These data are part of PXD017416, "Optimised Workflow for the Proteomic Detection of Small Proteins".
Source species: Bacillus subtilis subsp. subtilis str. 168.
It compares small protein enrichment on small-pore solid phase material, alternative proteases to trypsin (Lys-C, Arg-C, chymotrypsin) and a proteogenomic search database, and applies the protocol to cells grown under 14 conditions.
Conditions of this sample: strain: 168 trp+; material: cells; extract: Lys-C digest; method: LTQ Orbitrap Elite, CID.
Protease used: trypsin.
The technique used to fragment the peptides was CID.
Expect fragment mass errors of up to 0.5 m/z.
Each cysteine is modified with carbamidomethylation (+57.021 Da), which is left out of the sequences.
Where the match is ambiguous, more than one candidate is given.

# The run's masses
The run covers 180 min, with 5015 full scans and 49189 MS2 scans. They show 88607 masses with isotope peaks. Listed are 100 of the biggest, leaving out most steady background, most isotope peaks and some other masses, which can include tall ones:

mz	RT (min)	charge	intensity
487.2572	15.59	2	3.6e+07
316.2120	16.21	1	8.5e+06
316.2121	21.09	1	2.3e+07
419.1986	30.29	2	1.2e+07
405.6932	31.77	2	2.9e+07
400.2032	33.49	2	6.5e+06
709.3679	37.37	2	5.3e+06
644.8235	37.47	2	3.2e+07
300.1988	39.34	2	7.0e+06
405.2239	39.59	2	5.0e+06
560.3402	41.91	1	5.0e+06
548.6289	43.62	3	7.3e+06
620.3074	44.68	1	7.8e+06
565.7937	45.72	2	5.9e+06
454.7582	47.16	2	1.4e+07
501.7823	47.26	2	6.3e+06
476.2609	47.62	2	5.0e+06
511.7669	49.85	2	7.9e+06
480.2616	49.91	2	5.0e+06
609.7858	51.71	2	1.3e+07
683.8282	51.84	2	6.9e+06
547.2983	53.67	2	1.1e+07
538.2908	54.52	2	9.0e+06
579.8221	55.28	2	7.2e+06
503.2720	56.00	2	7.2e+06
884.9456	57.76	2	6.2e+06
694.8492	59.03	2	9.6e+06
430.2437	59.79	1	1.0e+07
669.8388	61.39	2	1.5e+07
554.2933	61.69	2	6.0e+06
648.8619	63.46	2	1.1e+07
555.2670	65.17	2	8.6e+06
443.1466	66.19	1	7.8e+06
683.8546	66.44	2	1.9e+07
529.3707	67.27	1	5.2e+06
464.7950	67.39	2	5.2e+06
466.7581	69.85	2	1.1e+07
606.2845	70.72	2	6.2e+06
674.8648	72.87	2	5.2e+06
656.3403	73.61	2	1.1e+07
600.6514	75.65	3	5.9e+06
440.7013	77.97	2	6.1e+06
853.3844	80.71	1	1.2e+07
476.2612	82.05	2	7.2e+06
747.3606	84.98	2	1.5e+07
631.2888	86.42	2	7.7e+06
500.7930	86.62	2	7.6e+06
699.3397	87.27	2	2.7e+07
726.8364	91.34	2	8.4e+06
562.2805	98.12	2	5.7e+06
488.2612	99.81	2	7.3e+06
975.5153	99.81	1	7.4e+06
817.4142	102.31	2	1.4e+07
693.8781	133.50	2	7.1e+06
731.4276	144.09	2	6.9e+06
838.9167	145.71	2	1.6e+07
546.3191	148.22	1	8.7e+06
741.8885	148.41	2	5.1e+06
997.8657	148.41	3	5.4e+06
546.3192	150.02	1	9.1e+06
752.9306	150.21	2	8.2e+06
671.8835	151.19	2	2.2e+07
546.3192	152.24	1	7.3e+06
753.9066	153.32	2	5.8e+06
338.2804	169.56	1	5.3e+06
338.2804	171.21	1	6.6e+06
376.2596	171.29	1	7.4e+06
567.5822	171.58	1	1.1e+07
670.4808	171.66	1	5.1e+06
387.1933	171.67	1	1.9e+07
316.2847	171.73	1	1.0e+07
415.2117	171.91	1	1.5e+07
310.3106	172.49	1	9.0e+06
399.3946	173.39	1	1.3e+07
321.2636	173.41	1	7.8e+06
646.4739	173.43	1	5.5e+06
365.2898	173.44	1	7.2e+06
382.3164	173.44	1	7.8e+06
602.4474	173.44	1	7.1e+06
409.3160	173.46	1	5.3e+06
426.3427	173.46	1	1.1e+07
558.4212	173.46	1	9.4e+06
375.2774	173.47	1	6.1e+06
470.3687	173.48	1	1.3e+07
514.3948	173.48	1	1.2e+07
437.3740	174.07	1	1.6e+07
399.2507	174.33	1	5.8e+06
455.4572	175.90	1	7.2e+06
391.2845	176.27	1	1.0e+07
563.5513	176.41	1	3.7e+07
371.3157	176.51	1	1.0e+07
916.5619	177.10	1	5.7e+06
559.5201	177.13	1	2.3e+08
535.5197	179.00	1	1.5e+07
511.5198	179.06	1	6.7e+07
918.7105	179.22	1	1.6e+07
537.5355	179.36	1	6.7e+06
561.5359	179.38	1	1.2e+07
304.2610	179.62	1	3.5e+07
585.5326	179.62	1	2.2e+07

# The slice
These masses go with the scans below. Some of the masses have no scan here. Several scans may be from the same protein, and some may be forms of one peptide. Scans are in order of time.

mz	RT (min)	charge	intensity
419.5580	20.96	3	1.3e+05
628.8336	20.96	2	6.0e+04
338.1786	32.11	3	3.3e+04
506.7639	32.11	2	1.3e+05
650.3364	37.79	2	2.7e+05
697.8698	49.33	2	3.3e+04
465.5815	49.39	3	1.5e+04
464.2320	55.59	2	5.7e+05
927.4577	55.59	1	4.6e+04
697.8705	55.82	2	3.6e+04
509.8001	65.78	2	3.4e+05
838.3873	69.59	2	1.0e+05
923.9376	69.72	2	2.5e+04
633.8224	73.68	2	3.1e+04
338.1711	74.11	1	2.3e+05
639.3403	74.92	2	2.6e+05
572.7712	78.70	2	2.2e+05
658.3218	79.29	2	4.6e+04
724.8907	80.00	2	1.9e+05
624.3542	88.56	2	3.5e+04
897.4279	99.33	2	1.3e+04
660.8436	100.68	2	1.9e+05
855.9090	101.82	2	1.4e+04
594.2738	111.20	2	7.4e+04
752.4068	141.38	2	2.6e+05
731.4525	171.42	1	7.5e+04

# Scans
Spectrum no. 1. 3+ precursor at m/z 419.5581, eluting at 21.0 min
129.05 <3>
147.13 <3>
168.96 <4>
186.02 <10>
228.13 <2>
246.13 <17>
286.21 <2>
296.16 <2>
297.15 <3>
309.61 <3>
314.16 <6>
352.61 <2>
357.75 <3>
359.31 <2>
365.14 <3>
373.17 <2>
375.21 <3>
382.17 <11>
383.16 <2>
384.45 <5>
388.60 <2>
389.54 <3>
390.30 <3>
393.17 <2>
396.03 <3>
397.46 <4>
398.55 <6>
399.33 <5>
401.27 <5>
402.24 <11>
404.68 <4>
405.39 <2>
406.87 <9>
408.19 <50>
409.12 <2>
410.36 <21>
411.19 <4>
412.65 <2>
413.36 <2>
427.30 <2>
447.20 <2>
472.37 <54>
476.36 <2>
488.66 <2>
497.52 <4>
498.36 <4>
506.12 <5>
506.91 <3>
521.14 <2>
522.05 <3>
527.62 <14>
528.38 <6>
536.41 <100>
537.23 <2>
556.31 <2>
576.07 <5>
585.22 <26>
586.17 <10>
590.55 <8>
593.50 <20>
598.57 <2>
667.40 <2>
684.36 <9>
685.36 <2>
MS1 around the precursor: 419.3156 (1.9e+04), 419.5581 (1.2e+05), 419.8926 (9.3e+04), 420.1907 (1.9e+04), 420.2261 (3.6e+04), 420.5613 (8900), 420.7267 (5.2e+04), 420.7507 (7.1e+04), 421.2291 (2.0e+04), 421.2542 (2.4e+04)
Peptide: ANQLPDRSEVK
Conf.: almost certain, 99%
Competing matches: none close
Peaks accounted for: 536.41: y9++ | 472.37: y8++ | 593.50: y10++ | 246.13: y2 | 186.02: b2 | 406.87: y7-H2O++ | 314.16: b3 | 375.21: y3 | 147.13: y1

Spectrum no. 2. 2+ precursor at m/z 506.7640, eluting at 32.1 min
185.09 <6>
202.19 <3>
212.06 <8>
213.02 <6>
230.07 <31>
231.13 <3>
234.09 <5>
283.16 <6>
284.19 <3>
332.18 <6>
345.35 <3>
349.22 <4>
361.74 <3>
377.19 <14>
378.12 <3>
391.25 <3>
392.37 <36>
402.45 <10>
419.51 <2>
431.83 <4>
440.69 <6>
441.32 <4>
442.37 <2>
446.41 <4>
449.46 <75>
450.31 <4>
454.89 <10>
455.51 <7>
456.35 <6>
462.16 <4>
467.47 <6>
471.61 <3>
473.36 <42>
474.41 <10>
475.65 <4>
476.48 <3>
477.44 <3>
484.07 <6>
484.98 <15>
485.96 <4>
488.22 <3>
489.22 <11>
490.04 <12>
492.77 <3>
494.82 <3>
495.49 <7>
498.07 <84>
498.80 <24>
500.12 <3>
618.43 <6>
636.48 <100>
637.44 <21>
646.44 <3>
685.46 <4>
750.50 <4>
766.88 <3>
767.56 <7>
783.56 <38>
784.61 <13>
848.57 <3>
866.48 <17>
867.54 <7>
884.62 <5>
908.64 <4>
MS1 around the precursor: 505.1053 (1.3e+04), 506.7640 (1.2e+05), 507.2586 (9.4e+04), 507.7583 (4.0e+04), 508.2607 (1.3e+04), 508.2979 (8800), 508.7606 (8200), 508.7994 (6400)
Peptide: DNFYARVK
Conf.: almost certain, 99%
Competing matches: none close
Peaks accounted for: 636.48: y5 | 498.07: precursor-H2O++ | 449.46: y7++ | 473.36: y4 | 783.56: y6 | 392.37: y6++ | 230.07: b2 | 637.44: y5 isotope | 866.48: b7 | 377.19: b3 | 784.61: y6 isotope | 402.45: y3 | 474.41: y4 isotope | 212.06: b2-H2O | 867.54: b7 isotope | 767.56: b6 | 618.43: y5-H2O | 349.22: a3 | 202.19: a2 | 378.12: b3 isotope | 848.57: b7-H2O

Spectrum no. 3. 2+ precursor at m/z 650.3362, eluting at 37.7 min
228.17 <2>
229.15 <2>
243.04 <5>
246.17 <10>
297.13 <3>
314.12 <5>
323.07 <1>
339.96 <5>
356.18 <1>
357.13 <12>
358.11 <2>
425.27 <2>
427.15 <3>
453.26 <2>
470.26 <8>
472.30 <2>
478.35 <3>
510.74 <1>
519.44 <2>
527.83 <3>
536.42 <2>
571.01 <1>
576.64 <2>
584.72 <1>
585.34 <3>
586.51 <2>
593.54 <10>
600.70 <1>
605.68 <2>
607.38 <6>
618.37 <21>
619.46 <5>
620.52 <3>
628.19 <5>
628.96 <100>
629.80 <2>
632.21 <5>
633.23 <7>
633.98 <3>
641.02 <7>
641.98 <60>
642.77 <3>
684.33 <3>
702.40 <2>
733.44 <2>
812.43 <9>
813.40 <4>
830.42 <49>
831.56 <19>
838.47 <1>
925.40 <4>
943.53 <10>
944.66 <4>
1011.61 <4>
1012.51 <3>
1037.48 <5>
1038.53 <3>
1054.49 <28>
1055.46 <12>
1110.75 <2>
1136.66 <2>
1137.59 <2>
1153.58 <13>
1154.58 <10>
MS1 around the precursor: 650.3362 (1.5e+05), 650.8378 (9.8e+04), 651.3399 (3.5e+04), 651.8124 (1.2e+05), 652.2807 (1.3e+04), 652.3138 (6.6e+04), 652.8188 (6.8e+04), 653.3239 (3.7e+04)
Compared with scan 1, the neutral mass is about 43.01 Da heavier. Recurring here: that scan's y2, y9++ and y10++. Moved by the same mass: scan 1's b3 to 357.13.
Peptide: (+43.01)-ANQLPDRSEVK
Conf.: highly likely, 85%
Competing matches: none close
Peaks accounted for: 830.42: y7 | 1054.49: b9 | 618.37: y5 | 831.56: y7 isotope | 1153.58: b10 | 357.13: b3 | 1055.46: b9 isotope | 246.17: y2 | 1154.58: b10 isotope | 593.54: y10++ | 943.53: y8 | 812.43: y7-H2O | 470.26: b4 | 1037.48: b9-NH3 | 619.46: y5 isotope | 944.66: y8 isotope | 925.40: b8 | 1038.53: b9-NH3 isotope | 536.42: y9++ | 1136.66: b10-NH3 | 453.26: b4-NH3 | 1137.59: b10-NH3 isotope | 838.47: b7

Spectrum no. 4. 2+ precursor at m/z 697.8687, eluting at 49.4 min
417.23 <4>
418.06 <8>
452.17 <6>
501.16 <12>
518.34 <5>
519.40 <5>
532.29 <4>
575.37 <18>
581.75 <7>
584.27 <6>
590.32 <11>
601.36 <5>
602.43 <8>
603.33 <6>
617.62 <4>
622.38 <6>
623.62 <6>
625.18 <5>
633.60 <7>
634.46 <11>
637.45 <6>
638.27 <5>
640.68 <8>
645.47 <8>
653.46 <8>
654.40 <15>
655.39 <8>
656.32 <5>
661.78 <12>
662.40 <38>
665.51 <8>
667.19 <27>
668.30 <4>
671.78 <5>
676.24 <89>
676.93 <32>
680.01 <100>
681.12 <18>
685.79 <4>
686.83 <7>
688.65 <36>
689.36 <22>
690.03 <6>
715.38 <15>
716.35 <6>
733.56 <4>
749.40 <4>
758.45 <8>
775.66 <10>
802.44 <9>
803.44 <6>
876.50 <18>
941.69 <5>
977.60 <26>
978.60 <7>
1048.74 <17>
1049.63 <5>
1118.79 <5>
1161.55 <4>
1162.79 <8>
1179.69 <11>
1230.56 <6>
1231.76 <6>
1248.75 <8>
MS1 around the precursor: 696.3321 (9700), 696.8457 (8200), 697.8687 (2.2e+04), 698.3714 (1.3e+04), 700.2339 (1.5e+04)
Peptide: NTMATTLSGTVK(+43.01)K
Conf.: highly likely, 90%
Competing matches: none close
Peaks accounted for: 662.40: y6 | 688.65: precursor-H2O++ | 977.60: y9 | 575.37: y5 | 876.50: y8 | 1048.74: y10 | 715.38: b7-H2O | 501.16: b5-H2O | 590.32: y11++ | 1179.69: y11 | 775.66: y7 | 802.44: b8-H2O | 645.47: y6-NH3 | 1248.75: b12 | 758.45: y7-NH3 | 1230.56: b12-H2O | 518.34: y4 | 417.23: y3

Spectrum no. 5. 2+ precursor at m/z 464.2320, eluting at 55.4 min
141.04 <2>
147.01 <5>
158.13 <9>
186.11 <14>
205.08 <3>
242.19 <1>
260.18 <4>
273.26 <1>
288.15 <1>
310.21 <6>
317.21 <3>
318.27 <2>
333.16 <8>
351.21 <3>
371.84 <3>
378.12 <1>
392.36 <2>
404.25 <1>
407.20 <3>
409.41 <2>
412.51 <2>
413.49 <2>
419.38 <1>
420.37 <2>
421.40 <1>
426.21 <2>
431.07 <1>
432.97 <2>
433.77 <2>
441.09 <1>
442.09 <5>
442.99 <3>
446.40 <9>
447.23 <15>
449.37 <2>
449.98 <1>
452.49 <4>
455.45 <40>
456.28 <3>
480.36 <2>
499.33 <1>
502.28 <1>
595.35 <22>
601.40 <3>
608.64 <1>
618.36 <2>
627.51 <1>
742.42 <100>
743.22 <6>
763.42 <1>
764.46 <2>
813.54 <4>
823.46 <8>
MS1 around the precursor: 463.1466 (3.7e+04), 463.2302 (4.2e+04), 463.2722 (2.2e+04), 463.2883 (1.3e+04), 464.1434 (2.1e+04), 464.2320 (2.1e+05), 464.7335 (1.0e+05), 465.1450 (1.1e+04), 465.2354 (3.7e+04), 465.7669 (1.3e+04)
Peptide: NAFDAVYK
Conf.: almost certain, 99%
Competing matches: none close
Peaks accounted for: 742.42: y6 | 455.45: precursor-H2O++ | 595.35: y5 | 186.11: b2 | 158.13: a2 | 333.16: b3 | 743.22: y6 isotope | 310.21: y2 | 147.01: y1 | 813.54: y7 | 371.84: y6++ | 407.20: y7++ | 601.40: b6-NH3 | 409.41: y3

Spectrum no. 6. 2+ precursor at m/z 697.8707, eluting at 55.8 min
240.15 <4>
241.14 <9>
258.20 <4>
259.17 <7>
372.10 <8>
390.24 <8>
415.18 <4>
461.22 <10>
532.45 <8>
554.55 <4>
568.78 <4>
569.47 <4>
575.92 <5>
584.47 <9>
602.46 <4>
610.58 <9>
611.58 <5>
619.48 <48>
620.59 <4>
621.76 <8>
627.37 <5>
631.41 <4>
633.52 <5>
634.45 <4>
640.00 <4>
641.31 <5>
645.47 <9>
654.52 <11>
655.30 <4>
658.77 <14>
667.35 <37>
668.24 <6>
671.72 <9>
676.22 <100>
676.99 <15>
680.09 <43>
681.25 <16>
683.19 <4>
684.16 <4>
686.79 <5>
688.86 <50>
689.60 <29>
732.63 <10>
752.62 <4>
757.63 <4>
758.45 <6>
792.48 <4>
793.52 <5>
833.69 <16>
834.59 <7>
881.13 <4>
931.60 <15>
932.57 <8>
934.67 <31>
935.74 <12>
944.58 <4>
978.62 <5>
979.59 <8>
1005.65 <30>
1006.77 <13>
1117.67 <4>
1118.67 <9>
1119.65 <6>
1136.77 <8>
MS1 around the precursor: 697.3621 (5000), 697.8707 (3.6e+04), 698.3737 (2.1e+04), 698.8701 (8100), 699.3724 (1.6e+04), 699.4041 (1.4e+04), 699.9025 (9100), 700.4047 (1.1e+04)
Peptide: (+43.01)-NTMATTLSGTVKK
Conf.: more likely than not, 70%
Competing matches: none close
Peaks accounted for: 688.86: precursor-H2O++ | 619.48: y6 | 934.67: y9 | 1005.65: y10 | 833.69: y8 | 1006.77: y10 isotope | 935.74: y9 isotope | 461.22: b4 | 732.63: y7 | 645.47: b6-H2O | 1118.67: y11-H2O | 610.58: y12-H2O++ | 241.14: b2-H2O | 372.10: b3-H2O | 390.24: b3 | 1136.77: y11 | 532.45: y5 | 834.59: y8 isotope | 259.17: b2 | 758.45: b7-H2O | 258.20: y2-NH3 | 602.46: y6-NH3 | 620.59: y6 isotope

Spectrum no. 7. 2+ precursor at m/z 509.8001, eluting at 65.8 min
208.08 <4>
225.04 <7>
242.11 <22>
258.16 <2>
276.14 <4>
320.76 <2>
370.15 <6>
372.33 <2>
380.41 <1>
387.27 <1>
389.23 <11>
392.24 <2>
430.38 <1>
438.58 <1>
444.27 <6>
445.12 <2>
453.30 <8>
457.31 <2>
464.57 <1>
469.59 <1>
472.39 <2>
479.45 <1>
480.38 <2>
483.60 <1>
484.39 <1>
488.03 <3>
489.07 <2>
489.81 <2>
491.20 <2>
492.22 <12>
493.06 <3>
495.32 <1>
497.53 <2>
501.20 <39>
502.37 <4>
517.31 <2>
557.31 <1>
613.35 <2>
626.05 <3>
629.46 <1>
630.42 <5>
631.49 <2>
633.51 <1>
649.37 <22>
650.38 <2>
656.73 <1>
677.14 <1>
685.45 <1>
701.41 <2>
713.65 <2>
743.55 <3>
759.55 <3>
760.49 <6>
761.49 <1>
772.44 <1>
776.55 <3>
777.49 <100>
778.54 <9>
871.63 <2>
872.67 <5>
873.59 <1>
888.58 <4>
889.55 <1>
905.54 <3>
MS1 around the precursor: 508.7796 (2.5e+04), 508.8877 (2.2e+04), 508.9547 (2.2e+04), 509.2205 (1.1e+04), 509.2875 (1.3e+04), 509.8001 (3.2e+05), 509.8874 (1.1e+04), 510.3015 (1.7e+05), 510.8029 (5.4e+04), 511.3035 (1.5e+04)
Peptide: LQQFILEK
Conf.: almost certain, 99%
Competing matches: none close
Peaks accounted for: 777.49: y6 | 501.20: precursor-H2O++ | 649.37: y5 | 242.11: b2 | 389.23: y3 | 778.54: y6 isotope | 453.30: y7++ | 225.04: b2-NH3 | 370.15: b3 | 760.49: y6-NH3 | 630.42: b5 | 276.14: y2 | 888.58: y7-NH3 | 759.55: y6-H2O | 905.54: y7 | 743.55: b6 | 613.35: b5-NH3 | 650.38: y5 isotope | 889.55: y7-NH3 isotope | 761.49: y6-NH3 isotope

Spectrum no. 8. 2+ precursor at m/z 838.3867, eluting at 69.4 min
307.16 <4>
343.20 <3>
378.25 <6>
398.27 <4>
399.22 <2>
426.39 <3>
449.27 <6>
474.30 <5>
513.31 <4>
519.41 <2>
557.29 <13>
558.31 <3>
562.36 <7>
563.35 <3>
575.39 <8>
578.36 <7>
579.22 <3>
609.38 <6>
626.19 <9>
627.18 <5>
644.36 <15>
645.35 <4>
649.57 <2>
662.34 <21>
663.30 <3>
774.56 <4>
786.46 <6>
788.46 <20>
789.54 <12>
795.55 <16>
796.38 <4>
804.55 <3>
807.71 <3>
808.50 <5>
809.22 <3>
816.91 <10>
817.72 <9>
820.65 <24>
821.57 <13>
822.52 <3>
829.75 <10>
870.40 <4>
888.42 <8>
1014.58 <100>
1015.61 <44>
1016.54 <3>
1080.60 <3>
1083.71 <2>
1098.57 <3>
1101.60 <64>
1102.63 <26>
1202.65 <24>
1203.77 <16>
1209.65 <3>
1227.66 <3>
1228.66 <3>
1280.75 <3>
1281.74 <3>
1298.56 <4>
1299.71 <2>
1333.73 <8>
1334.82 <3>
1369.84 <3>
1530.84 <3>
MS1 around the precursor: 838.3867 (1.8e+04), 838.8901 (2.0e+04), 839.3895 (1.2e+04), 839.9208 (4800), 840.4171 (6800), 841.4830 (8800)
Peptide: AGVDMTSPEPIEAACK
Conf.: almost certain, 99%
Competing matches: none close
Peaks accounted for: 1014.58: y9 | 1101.60: y10 | 1015.61: y9 isotope | 1102.63: y10 isotope | 1202.65: y11 | 662.34: b7 | 788.46: y7 | 1203.77: y11 isotope | 644.36: b7-H2O | 557.29: b6-H2O | 789.54: y7 isotope | 829.75: precursor-H2O++ | 1333.73: y12 | 888.42: b9 | 575.39: b6 | 578.36: y5 | 378.25: y3 | 449.27: y4 | 474.30: b5 | 1298.56: b13 | 870.40: b9-H2O | 774.56: y14++ | 307.16: y2 | 1227.66: b12 | 1098.57: b11 | 1334.82: y12 isotope | 1369.84: b14 | 343.20: b4 | 1080.60: b11-H2O | 1530.84: y14-NH3 | 579.22: y5 isotope | 1280.75: b13-H2O | 1209.65: b12-H2O | 1281.74: b13-H2O isotope | 1228.66: b12 isotope | 663.30: b7 isotope | 1299.71: b13 isotope | 1083.71: y10-H2O

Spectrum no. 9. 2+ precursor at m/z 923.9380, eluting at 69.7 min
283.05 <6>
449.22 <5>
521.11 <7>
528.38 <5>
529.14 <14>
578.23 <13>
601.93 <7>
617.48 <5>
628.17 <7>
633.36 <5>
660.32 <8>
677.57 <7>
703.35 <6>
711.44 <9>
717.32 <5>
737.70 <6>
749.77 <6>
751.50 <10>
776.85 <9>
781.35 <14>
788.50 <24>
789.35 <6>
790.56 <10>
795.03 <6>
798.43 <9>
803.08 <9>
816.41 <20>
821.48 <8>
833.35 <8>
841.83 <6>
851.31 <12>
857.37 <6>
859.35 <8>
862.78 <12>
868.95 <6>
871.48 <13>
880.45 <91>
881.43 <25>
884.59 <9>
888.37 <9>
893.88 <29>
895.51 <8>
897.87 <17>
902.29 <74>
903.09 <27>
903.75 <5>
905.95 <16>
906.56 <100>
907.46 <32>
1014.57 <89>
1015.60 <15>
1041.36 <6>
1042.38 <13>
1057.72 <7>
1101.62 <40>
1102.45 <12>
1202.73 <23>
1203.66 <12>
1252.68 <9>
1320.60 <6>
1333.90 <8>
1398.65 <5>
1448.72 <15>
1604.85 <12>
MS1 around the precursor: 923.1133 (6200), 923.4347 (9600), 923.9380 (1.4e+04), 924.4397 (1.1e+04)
Against scan 8, this peptide measures about 171.10 Da heavier. Shared peaks include that scan's y4, y5, y7, y9, y10 and y11. Moved by the same mass: scan 8's b7 to 833.35 (b8 here), b12 to 1398.65 (b13 here).
Peptide: K(+43.01)AGVDMTSPEPIEAACK
Conf.: about even, 55%
Competing matches: (+43.01)-KAGVDMTSPEPIEAACK (less likely, 35%)
Peaks accounted for (first sequence): 1014.57: y9 | 1101.62: y10 | 788.50: y7 | 1202.73: y11 | 816.41: b8-NH3 | 1015.60: y9 isotope | 1448.72: y13 | 578.23: y5 | 1102.45: y10 isotope | 1604.85: y15 | 1203.66: y11 isotope | 1252.68: b12-NH3 | 803.08: y15++ | 833.35: b8 | 601.93: y11++ | 789.35: y7 isotope | 617.48: a6 | 1398.65: b13 | 449.22: y4

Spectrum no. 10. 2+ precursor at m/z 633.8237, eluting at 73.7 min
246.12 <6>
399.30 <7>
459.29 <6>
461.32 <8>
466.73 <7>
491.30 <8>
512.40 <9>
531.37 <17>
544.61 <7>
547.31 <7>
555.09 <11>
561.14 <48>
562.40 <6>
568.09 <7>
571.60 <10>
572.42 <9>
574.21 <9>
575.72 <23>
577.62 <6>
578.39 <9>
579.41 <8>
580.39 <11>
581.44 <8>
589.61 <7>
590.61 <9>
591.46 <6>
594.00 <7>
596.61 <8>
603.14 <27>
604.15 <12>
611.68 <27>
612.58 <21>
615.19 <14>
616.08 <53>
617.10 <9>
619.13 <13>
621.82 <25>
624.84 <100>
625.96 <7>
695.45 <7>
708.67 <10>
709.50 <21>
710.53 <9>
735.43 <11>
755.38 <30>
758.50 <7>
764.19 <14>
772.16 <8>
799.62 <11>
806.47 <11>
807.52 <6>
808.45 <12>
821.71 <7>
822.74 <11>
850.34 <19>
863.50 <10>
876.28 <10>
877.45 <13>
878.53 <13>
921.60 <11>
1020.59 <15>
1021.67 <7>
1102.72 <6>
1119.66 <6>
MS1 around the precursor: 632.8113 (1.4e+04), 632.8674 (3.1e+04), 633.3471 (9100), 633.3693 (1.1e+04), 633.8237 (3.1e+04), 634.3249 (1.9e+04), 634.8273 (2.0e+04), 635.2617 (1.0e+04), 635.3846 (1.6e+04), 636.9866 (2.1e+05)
Peptide: (+43.01)-NTMATTLSGTVK
Conf.: highly likely, 85%
Competing matches: none close
Peaks accounted for: 624.84: precursor-H2O++ | 877.45: y9 | 806.47: y8 | 863.50: b8 | 491.30: y5 | 461.32: b4 | 758.50: b7-H2O | 807.52: y8 isotope | 246.12: y2 | 562.40: b5

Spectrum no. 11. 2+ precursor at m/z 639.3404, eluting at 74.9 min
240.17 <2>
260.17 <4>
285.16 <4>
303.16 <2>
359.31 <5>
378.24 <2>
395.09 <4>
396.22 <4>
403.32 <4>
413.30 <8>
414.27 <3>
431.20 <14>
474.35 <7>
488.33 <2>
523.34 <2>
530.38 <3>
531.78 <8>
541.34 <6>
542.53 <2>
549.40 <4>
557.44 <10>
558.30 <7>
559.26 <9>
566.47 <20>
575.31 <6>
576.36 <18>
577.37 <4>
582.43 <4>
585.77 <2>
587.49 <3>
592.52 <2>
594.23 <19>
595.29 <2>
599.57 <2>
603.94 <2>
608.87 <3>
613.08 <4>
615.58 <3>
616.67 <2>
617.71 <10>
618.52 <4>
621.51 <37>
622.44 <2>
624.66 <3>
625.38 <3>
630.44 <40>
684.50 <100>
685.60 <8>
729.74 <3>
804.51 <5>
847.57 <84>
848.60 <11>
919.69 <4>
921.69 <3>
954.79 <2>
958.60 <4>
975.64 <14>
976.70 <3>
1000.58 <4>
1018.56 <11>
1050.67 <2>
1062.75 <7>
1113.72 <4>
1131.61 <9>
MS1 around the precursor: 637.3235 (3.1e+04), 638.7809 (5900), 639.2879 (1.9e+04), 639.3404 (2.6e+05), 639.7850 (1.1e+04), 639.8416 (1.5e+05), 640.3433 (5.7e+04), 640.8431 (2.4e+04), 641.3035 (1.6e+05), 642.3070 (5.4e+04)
Peptide: AGSSQYPIDVLK
Conf.: almost certain, 99%
Competing matches: none close
Peaks accounted for: 684.50: y6 | 847.57: y7 | 630.44: precursor-H2O++ | 594.23: b6 | 576.36: b6-H2O | 431.20: b5 | 975.64: y8 | 1018.56: b10 | 848.60: y7 isotope | 1131.61: b11 | 685.60: y6 isotope | 413.30: b5-H2O | 474.35: y4 | 1062.75: y9 | 359.31: y3 | 804.51: b8 | 1113.72: b11-H2O | 260.17: y2 | 285.16: b4-H2O | 1000.58: b10-H2O | 958.60: y8-NH3 | 403.32: a5 | 976.70: y8 isotope | 587.49: y5 | 595.29: b6 isotope | 603.94: y11++ | 303.16: b4 | 488.33: y8++

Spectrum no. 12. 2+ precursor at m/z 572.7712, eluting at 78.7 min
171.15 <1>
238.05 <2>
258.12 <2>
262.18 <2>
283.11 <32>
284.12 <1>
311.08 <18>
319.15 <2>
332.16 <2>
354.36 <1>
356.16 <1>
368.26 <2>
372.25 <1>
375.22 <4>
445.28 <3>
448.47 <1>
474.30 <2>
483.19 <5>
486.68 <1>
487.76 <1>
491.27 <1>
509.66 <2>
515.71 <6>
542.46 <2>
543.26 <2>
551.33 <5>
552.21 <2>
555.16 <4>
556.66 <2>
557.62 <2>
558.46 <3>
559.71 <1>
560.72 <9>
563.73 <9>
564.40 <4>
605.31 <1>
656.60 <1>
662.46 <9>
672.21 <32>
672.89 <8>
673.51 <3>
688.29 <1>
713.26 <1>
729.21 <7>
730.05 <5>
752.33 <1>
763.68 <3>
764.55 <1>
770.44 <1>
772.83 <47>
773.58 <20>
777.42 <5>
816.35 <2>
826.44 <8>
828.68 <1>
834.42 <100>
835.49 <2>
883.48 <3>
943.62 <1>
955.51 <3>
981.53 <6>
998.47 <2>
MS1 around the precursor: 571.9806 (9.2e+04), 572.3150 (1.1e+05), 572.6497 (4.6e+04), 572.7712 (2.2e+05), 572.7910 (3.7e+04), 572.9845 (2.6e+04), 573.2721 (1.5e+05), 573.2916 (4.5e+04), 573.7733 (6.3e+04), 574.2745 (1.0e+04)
Peptide: YFGDGMVIDK
Conf.: almost certain, 99%
Competing matches: none close
Peaks accounted for: 834.42: y8 | 283.11: a2 | 311.08: b2 | 662.46: y6 | 563.73: precursor-H2O++ | 981.53: y9 | 777.42: y7 | 483.19: b4 | 375.22: y3 | 883.48: b8 | 474.30: y4 | 816.35: y8-H2O | 998.47: b9 | 262.18: y2 | 835.49: y8 isotope

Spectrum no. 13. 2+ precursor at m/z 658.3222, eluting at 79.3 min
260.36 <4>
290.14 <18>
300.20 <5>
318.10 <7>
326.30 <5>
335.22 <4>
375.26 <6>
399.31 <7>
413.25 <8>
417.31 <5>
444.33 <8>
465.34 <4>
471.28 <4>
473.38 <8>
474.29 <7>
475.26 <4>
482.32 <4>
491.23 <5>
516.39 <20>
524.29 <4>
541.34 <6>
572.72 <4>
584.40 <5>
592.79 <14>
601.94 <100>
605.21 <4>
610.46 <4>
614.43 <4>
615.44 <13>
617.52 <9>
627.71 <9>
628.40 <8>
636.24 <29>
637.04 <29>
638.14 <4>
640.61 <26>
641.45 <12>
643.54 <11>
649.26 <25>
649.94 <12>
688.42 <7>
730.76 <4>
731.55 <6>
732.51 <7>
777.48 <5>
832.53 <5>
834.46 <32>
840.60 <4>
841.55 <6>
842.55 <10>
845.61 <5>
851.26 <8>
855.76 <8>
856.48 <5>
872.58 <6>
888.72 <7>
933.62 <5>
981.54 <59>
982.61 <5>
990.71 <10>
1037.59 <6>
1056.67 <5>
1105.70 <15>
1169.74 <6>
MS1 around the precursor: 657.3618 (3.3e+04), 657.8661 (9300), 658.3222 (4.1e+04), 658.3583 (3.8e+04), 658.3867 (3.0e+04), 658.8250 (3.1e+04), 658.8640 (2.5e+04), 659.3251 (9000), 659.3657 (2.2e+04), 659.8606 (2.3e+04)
Against scan 12, the neutral mass is about 171.10 Da heavier. Shared peaks include that scan's y3, y7, y8 and y9. Shifted by that mass: scan 12's b2 to 482.32 (b3 here), b9 to 1169.74 (b10 here).
Peptide: (+43.01)-KYFGDGMVIDK
Conf.: about even, 55%
Competing matches: K(+43.01)YFGDGMVIDK (less likely, 35%)
Peaks accounted for (first sequence): 981.54: y9 | 834.46: y8 | 636.24: b5-H2O | 649.26: precursor-H2O++ | 842.55: b7 | 318.10: b2-NH3 | 1037.59: b9-NH3 | 375.26: y3 | 1169.74: b10 | 777.48: y7 | 982.61: y9 isotope | 482.32: b3 | 335.22: b2 | 465.34: b3-NH3

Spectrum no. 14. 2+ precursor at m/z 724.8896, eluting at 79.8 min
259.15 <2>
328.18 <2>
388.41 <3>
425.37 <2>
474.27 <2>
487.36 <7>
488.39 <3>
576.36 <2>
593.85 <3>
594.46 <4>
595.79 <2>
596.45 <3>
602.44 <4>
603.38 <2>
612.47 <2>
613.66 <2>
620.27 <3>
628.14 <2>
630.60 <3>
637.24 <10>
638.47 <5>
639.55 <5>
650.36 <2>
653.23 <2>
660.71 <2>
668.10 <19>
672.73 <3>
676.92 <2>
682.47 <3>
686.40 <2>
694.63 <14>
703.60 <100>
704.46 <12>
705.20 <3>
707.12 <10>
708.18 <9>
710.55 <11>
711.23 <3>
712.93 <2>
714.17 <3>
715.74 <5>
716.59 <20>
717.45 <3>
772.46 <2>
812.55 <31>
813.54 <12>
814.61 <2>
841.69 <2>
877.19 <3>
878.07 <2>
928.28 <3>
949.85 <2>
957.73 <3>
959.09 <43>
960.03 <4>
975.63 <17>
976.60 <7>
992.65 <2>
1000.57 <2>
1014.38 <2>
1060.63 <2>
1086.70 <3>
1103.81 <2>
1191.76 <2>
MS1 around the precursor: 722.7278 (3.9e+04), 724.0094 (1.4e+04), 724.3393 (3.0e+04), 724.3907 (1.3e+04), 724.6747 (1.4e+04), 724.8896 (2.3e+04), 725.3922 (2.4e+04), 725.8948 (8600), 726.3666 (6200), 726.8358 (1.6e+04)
Peptide: (+43.01)-AGSSQYPIDVLKK
Conf.: highly likely, 85%
Competing matches: none close
Peaks accounted for: 812.55: y7 | 668.10: y12++ | 975.63: y8 | 813.54: y7 isotope | 637.24: b6 | 976.60: y8 isotope | 487.36: y4 | 602.44: y5 | 957.73: y8-H2O | 1086.70: y9-NH3 | 620.27: b6-NH3 | 388.41: y3 | 595.79: y10++ | 474.27: b5 | 1103.81: y9 | 328.18: b4-H2O | 259.15: b3

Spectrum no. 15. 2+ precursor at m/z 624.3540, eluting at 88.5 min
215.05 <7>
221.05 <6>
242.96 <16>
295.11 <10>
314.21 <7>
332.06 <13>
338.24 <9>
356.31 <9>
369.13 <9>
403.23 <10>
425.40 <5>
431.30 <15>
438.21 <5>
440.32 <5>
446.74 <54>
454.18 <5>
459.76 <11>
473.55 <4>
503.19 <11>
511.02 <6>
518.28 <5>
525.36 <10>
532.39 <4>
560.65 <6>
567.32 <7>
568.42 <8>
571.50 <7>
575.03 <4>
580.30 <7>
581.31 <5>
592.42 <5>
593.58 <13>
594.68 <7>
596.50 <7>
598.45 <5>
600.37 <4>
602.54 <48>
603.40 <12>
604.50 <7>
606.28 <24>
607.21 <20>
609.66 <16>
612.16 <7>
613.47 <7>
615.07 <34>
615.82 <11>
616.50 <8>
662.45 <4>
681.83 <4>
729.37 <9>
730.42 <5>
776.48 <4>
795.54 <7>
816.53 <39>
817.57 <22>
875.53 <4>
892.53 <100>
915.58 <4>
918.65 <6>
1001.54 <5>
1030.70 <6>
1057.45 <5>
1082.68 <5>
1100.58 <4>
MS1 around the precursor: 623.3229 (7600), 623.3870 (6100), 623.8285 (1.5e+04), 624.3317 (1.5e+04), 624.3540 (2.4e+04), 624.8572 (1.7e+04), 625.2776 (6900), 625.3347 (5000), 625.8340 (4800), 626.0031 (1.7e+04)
Peptide: ELIPNLSK(+43.01)YK
Conf.: about even, 60%
Competing matches: none close
Peaks accounted for: 892.53: y7 | 446.74: y7++ | 615.07: precursor-H2O++ | 242.96: b2 | 356.31: b3 | 338.24: b3-H2O | 568.42: y4 | 795.54: y6 | 567.32: b5 | 215.05: a2 | 425.40: a4 | 875.53: y7-NH3 | 662.45: b6-H2O

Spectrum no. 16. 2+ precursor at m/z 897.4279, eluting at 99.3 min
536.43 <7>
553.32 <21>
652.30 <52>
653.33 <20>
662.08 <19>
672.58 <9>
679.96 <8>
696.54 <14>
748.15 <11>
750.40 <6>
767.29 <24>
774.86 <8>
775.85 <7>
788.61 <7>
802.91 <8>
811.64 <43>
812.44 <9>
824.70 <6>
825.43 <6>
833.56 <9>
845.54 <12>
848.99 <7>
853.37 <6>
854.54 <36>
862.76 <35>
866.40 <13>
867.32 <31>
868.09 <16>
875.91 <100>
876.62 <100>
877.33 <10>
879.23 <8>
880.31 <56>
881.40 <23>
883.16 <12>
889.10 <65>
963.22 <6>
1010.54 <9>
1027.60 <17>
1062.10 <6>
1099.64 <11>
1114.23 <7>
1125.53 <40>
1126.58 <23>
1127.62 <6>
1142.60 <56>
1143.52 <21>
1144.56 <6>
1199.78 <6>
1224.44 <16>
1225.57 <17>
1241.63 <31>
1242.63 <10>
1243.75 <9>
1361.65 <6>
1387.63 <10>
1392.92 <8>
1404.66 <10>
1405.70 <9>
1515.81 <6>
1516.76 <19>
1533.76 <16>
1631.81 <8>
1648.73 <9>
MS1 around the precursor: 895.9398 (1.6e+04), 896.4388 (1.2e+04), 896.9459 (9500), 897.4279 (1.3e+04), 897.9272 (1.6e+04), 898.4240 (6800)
Peptide: (+43.01)-EGLENRWVDVYENK
Conf.: more likely than not, 80%
Competing matches: none close
Peaks accounted for: 1142.60: b9 | 652.30: y5 | 811.64: y13++ | 1125.53: b9-NH3 | 1241.63: b10 | 767.29: y6 | 1126.58: b9-NH3 isotope | 1143.52: b9 isotope | 553.32: y4 | 653.33: y5 isotope | 1516.76: b12-NH3 | 662.08: y10++ | 1027.60: b8 | 1533.76: b12 | 866.40: y7 | 1404.66: b11 | 1242.63: b10 isotope | 1387.63: b11-NH3 | 1010.54: b8-NH3 | 1405.70: b11 isotope | 536.43: y4-NH3 | 750.40: y6-NH3 | 1515.81: b12-H2O

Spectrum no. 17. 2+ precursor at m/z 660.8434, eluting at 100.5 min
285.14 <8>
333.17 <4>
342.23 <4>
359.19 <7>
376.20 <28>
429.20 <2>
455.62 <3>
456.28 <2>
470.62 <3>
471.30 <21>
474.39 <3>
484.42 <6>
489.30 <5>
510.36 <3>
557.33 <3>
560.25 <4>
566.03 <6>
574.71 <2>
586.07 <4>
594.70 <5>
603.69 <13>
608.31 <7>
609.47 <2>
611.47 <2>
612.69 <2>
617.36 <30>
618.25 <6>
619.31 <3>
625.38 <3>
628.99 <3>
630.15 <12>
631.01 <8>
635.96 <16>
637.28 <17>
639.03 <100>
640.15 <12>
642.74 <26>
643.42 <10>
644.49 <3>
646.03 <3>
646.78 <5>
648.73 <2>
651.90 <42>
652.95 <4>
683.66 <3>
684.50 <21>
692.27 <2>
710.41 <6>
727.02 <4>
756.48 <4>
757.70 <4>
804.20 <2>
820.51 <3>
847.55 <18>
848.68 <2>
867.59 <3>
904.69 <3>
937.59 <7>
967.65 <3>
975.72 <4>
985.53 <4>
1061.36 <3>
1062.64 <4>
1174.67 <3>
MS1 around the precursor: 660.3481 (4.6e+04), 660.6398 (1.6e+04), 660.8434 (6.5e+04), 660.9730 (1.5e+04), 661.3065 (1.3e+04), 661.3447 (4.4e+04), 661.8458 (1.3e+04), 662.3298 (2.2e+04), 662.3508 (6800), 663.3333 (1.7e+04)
Compared with scan 11, the neutral mass is about 43.01 Da heavier. Shared peaks include that scan's y4, y6, y7, y8, y9 and y11++. Moved by the same mass: that scan's b6 to 637.28, b11 to 1174.67.
Peptide: (+43.01)-AGSSQYPIDVLK
Conf.: more likely than not, 80%
Competing matches: none close
Peaks accounted for: 651.90: precursor-H2O++ | 684.50: y6 | 847.55: y7 | 637.28: b6 | 603.69: y11++ | 975.72: y8 | 1062.64: y9 | 1174.67: b11 | 474.39: y4 | 848.68: y7 isotope

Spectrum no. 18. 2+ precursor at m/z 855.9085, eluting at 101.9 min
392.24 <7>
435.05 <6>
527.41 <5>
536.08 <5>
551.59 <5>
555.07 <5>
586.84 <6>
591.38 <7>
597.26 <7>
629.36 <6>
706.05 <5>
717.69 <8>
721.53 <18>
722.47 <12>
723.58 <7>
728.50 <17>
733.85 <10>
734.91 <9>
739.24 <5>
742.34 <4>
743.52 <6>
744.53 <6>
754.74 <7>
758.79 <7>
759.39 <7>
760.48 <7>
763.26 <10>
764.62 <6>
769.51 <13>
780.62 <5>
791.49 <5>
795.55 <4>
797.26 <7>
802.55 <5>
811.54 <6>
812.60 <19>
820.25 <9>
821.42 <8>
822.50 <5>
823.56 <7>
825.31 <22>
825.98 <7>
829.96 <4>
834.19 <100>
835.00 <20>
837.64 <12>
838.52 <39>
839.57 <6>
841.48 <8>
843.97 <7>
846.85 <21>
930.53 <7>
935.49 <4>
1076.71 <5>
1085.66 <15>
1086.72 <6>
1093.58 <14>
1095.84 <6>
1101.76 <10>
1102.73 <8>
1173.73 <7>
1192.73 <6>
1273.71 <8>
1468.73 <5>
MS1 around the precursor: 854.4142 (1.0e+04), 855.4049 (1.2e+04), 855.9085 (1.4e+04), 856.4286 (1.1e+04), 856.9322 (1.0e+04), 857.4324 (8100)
Peptide: NAFDAVYK(+43.01)TYGQYK
Conf.: less likely, 35%
Competing matches: none close
Peaks accounted for: 846.85: precursor-H2O++ | 1093.58: y8 | 763.26: b7-H2O or y12++ | 1273.71: b11 | 759.39: y6 | 930.53: y7 | 1192.73: y9 | 935.49: b8-NH3 | 742.34: y6-NH3

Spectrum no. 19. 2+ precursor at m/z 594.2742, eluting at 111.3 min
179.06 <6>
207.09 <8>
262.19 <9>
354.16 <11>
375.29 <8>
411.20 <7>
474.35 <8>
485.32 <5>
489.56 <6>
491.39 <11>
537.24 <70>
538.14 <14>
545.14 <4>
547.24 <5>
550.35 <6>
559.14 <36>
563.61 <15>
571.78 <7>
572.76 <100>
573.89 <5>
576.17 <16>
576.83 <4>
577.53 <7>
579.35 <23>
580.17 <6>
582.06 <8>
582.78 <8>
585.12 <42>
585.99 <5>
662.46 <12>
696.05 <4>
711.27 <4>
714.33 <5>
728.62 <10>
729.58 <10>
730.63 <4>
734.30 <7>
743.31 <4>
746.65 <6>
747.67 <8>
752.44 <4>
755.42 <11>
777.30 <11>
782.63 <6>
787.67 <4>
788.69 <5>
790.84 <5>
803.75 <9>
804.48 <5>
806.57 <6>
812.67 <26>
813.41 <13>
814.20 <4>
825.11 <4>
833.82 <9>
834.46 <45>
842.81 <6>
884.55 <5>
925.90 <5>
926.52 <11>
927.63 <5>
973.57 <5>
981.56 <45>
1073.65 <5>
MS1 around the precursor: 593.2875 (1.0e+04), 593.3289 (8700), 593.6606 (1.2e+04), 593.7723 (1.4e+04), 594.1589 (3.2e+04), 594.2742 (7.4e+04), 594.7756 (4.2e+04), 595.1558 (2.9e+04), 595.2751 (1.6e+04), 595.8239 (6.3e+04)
Compared with scan 12, the neutral mass is about 43.01 Da heavier. Recurring here: that scan's y2, y3, y4, y6, y7, y8 and y9. Moved by the same mass: scan 12's b2 to 354.16, b8 to 926.52.
Peptide: (+43.01)-YFGDGMVIDK
Conf.: highly likely, 85%
Competing matches: none close
Peaks accounted for: 981.56: y9 | 834.46: y8 | 585.12: precursor-H2O++ | 813.41: b7 | 662.46: y6 | 491.39: y9++ | 354.16: b2 | 926.52: b8 | 777.30: y7 | 262.19: y2 | 207.09: b1 | 474.35: y4 | 375.29: y3 | 411.20: b3 | 179.06: a1 | 714.33: b6 | 927.63: b8 isotope

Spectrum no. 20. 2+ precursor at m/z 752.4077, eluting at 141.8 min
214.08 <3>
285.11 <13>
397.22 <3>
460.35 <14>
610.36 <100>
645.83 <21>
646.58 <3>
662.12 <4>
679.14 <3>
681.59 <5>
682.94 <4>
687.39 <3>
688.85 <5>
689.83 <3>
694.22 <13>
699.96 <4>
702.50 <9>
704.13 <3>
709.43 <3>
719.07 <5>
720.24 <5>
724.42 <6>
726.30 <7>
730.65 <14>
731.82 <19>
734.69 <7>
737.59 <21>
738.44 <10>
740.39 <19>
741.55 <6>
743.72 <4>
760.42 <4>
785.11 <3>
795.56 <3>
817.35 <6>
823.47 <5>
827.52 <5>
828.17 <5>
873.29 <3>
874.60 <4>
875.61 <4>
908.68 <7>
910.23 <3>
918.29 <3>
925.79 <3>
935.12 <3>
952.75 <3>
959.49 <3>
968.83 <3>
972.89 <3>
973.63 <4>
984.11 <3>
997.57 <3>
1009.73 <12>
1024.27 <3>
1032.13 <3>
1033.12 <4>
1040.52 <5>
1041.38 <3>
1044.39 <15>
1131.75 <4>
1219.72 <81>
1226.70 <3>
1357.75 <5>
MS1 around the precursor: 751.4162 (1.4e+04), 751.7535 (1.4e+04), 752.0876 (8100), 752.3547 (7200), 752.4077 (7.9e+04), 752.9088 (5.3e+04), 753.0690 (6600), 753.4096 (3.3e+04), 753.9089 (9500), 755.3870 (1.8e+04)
Peptide: (+43.01)-GLAPLGEEYASILK
Conf.: highly likely, 90%
Competing matches: none close
Peaks accounted for: 610.36: y11++ | 1219.72: y11 | 645.83: y12++ | 1044.39: b10 | 460.35: y4 | 694.22: y6 | 285.11: b3 | 1009.73: y9 | 702.50: y13++ | 823.47: y7 | 1357.75: b13 | 973.63: b9 | 214.08: b2 | 1226.70: b12-H2O

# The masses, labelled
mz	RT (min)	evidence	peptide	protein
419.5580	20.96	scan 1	ANQLPDRSEVK	pepF
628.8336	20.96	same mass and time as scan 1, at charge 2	ANQLPDRSEVK	pepF
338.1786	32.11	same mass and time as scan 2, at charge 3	DNFYARVK	pepF
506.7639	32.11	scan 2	DNFYARVK	pepF
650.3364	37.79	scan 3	(+43.01)-ANQLPDRSEVK	pepF
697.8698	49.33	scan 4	NTMATTLSGTVK(+43.01)K	pepF
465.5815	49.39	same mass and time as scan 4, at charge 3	NTMATTLSGTVK(+43.01)K	pepF
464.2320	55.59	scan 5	NAFDAVYK	pepF
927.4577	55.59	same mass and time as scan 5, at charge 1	NAFDAVYK	pepF
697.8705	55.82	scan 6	(+43.01)-NTMATTLSGTVKK (uncertain)	pepF, if the peptide is right
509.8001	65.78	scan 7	LQQFILEK	pepF
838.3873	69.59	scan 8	AGVDMTSPEPIEAACK	pepF
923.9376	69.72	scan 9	K(+43.01)AGVDMTSPEPIEAACK (site uncertain)	pepF
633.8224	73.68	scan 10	(+43.01)-NTMATTLSGTVK	pepF
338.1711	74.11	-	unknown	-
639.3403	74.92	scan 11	AGSSQYPIDVLK	pepF
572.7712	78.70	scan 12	YFGDGMVIDK	pepF
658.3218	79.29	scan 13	(+43.01)-KYFGDGMVIDK (site uncertain)	pepF
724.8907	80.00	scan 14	(+43.01)-AGSSQYPIDVLKK	pepF
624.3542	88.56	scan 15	ELIPNLSK(+43.01)YK (uncertain)	pepF, if the peptide is right
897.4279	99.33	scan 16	(+43.01)-EGLENRWVDVYENK (uncertain)	pepF, if the peptide is right
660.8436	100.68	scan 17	(+43.01)-AGSSQYPIDVLK (uncertain)	pepF, if the peptide is right
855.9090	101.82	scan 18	NAFDAVYK(+43.01)TYGQYK (only a guess)	pepF, if the peptide is right
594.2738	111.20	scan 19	(+43.01)-YFGDGMVIDK	pepF
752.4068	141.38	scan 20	(+43.01)-GLAPLGEEYASILK	pepF
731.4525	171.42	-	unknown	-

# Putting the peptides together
- Scans 1, 2, 3, 4, 5, 7, 8, 9, 10, 11, 12, 13, 14, 19 and 20: 13 peptides of Oligopeptidase PepF (pepF, O31605). These scans cover residues 68-78, 190-197, 282-289, 296-316, 395-408, 561-571 and 623-651 of its 670 residues. Scans 6, 15, 16, 17 and 18 may belong here too.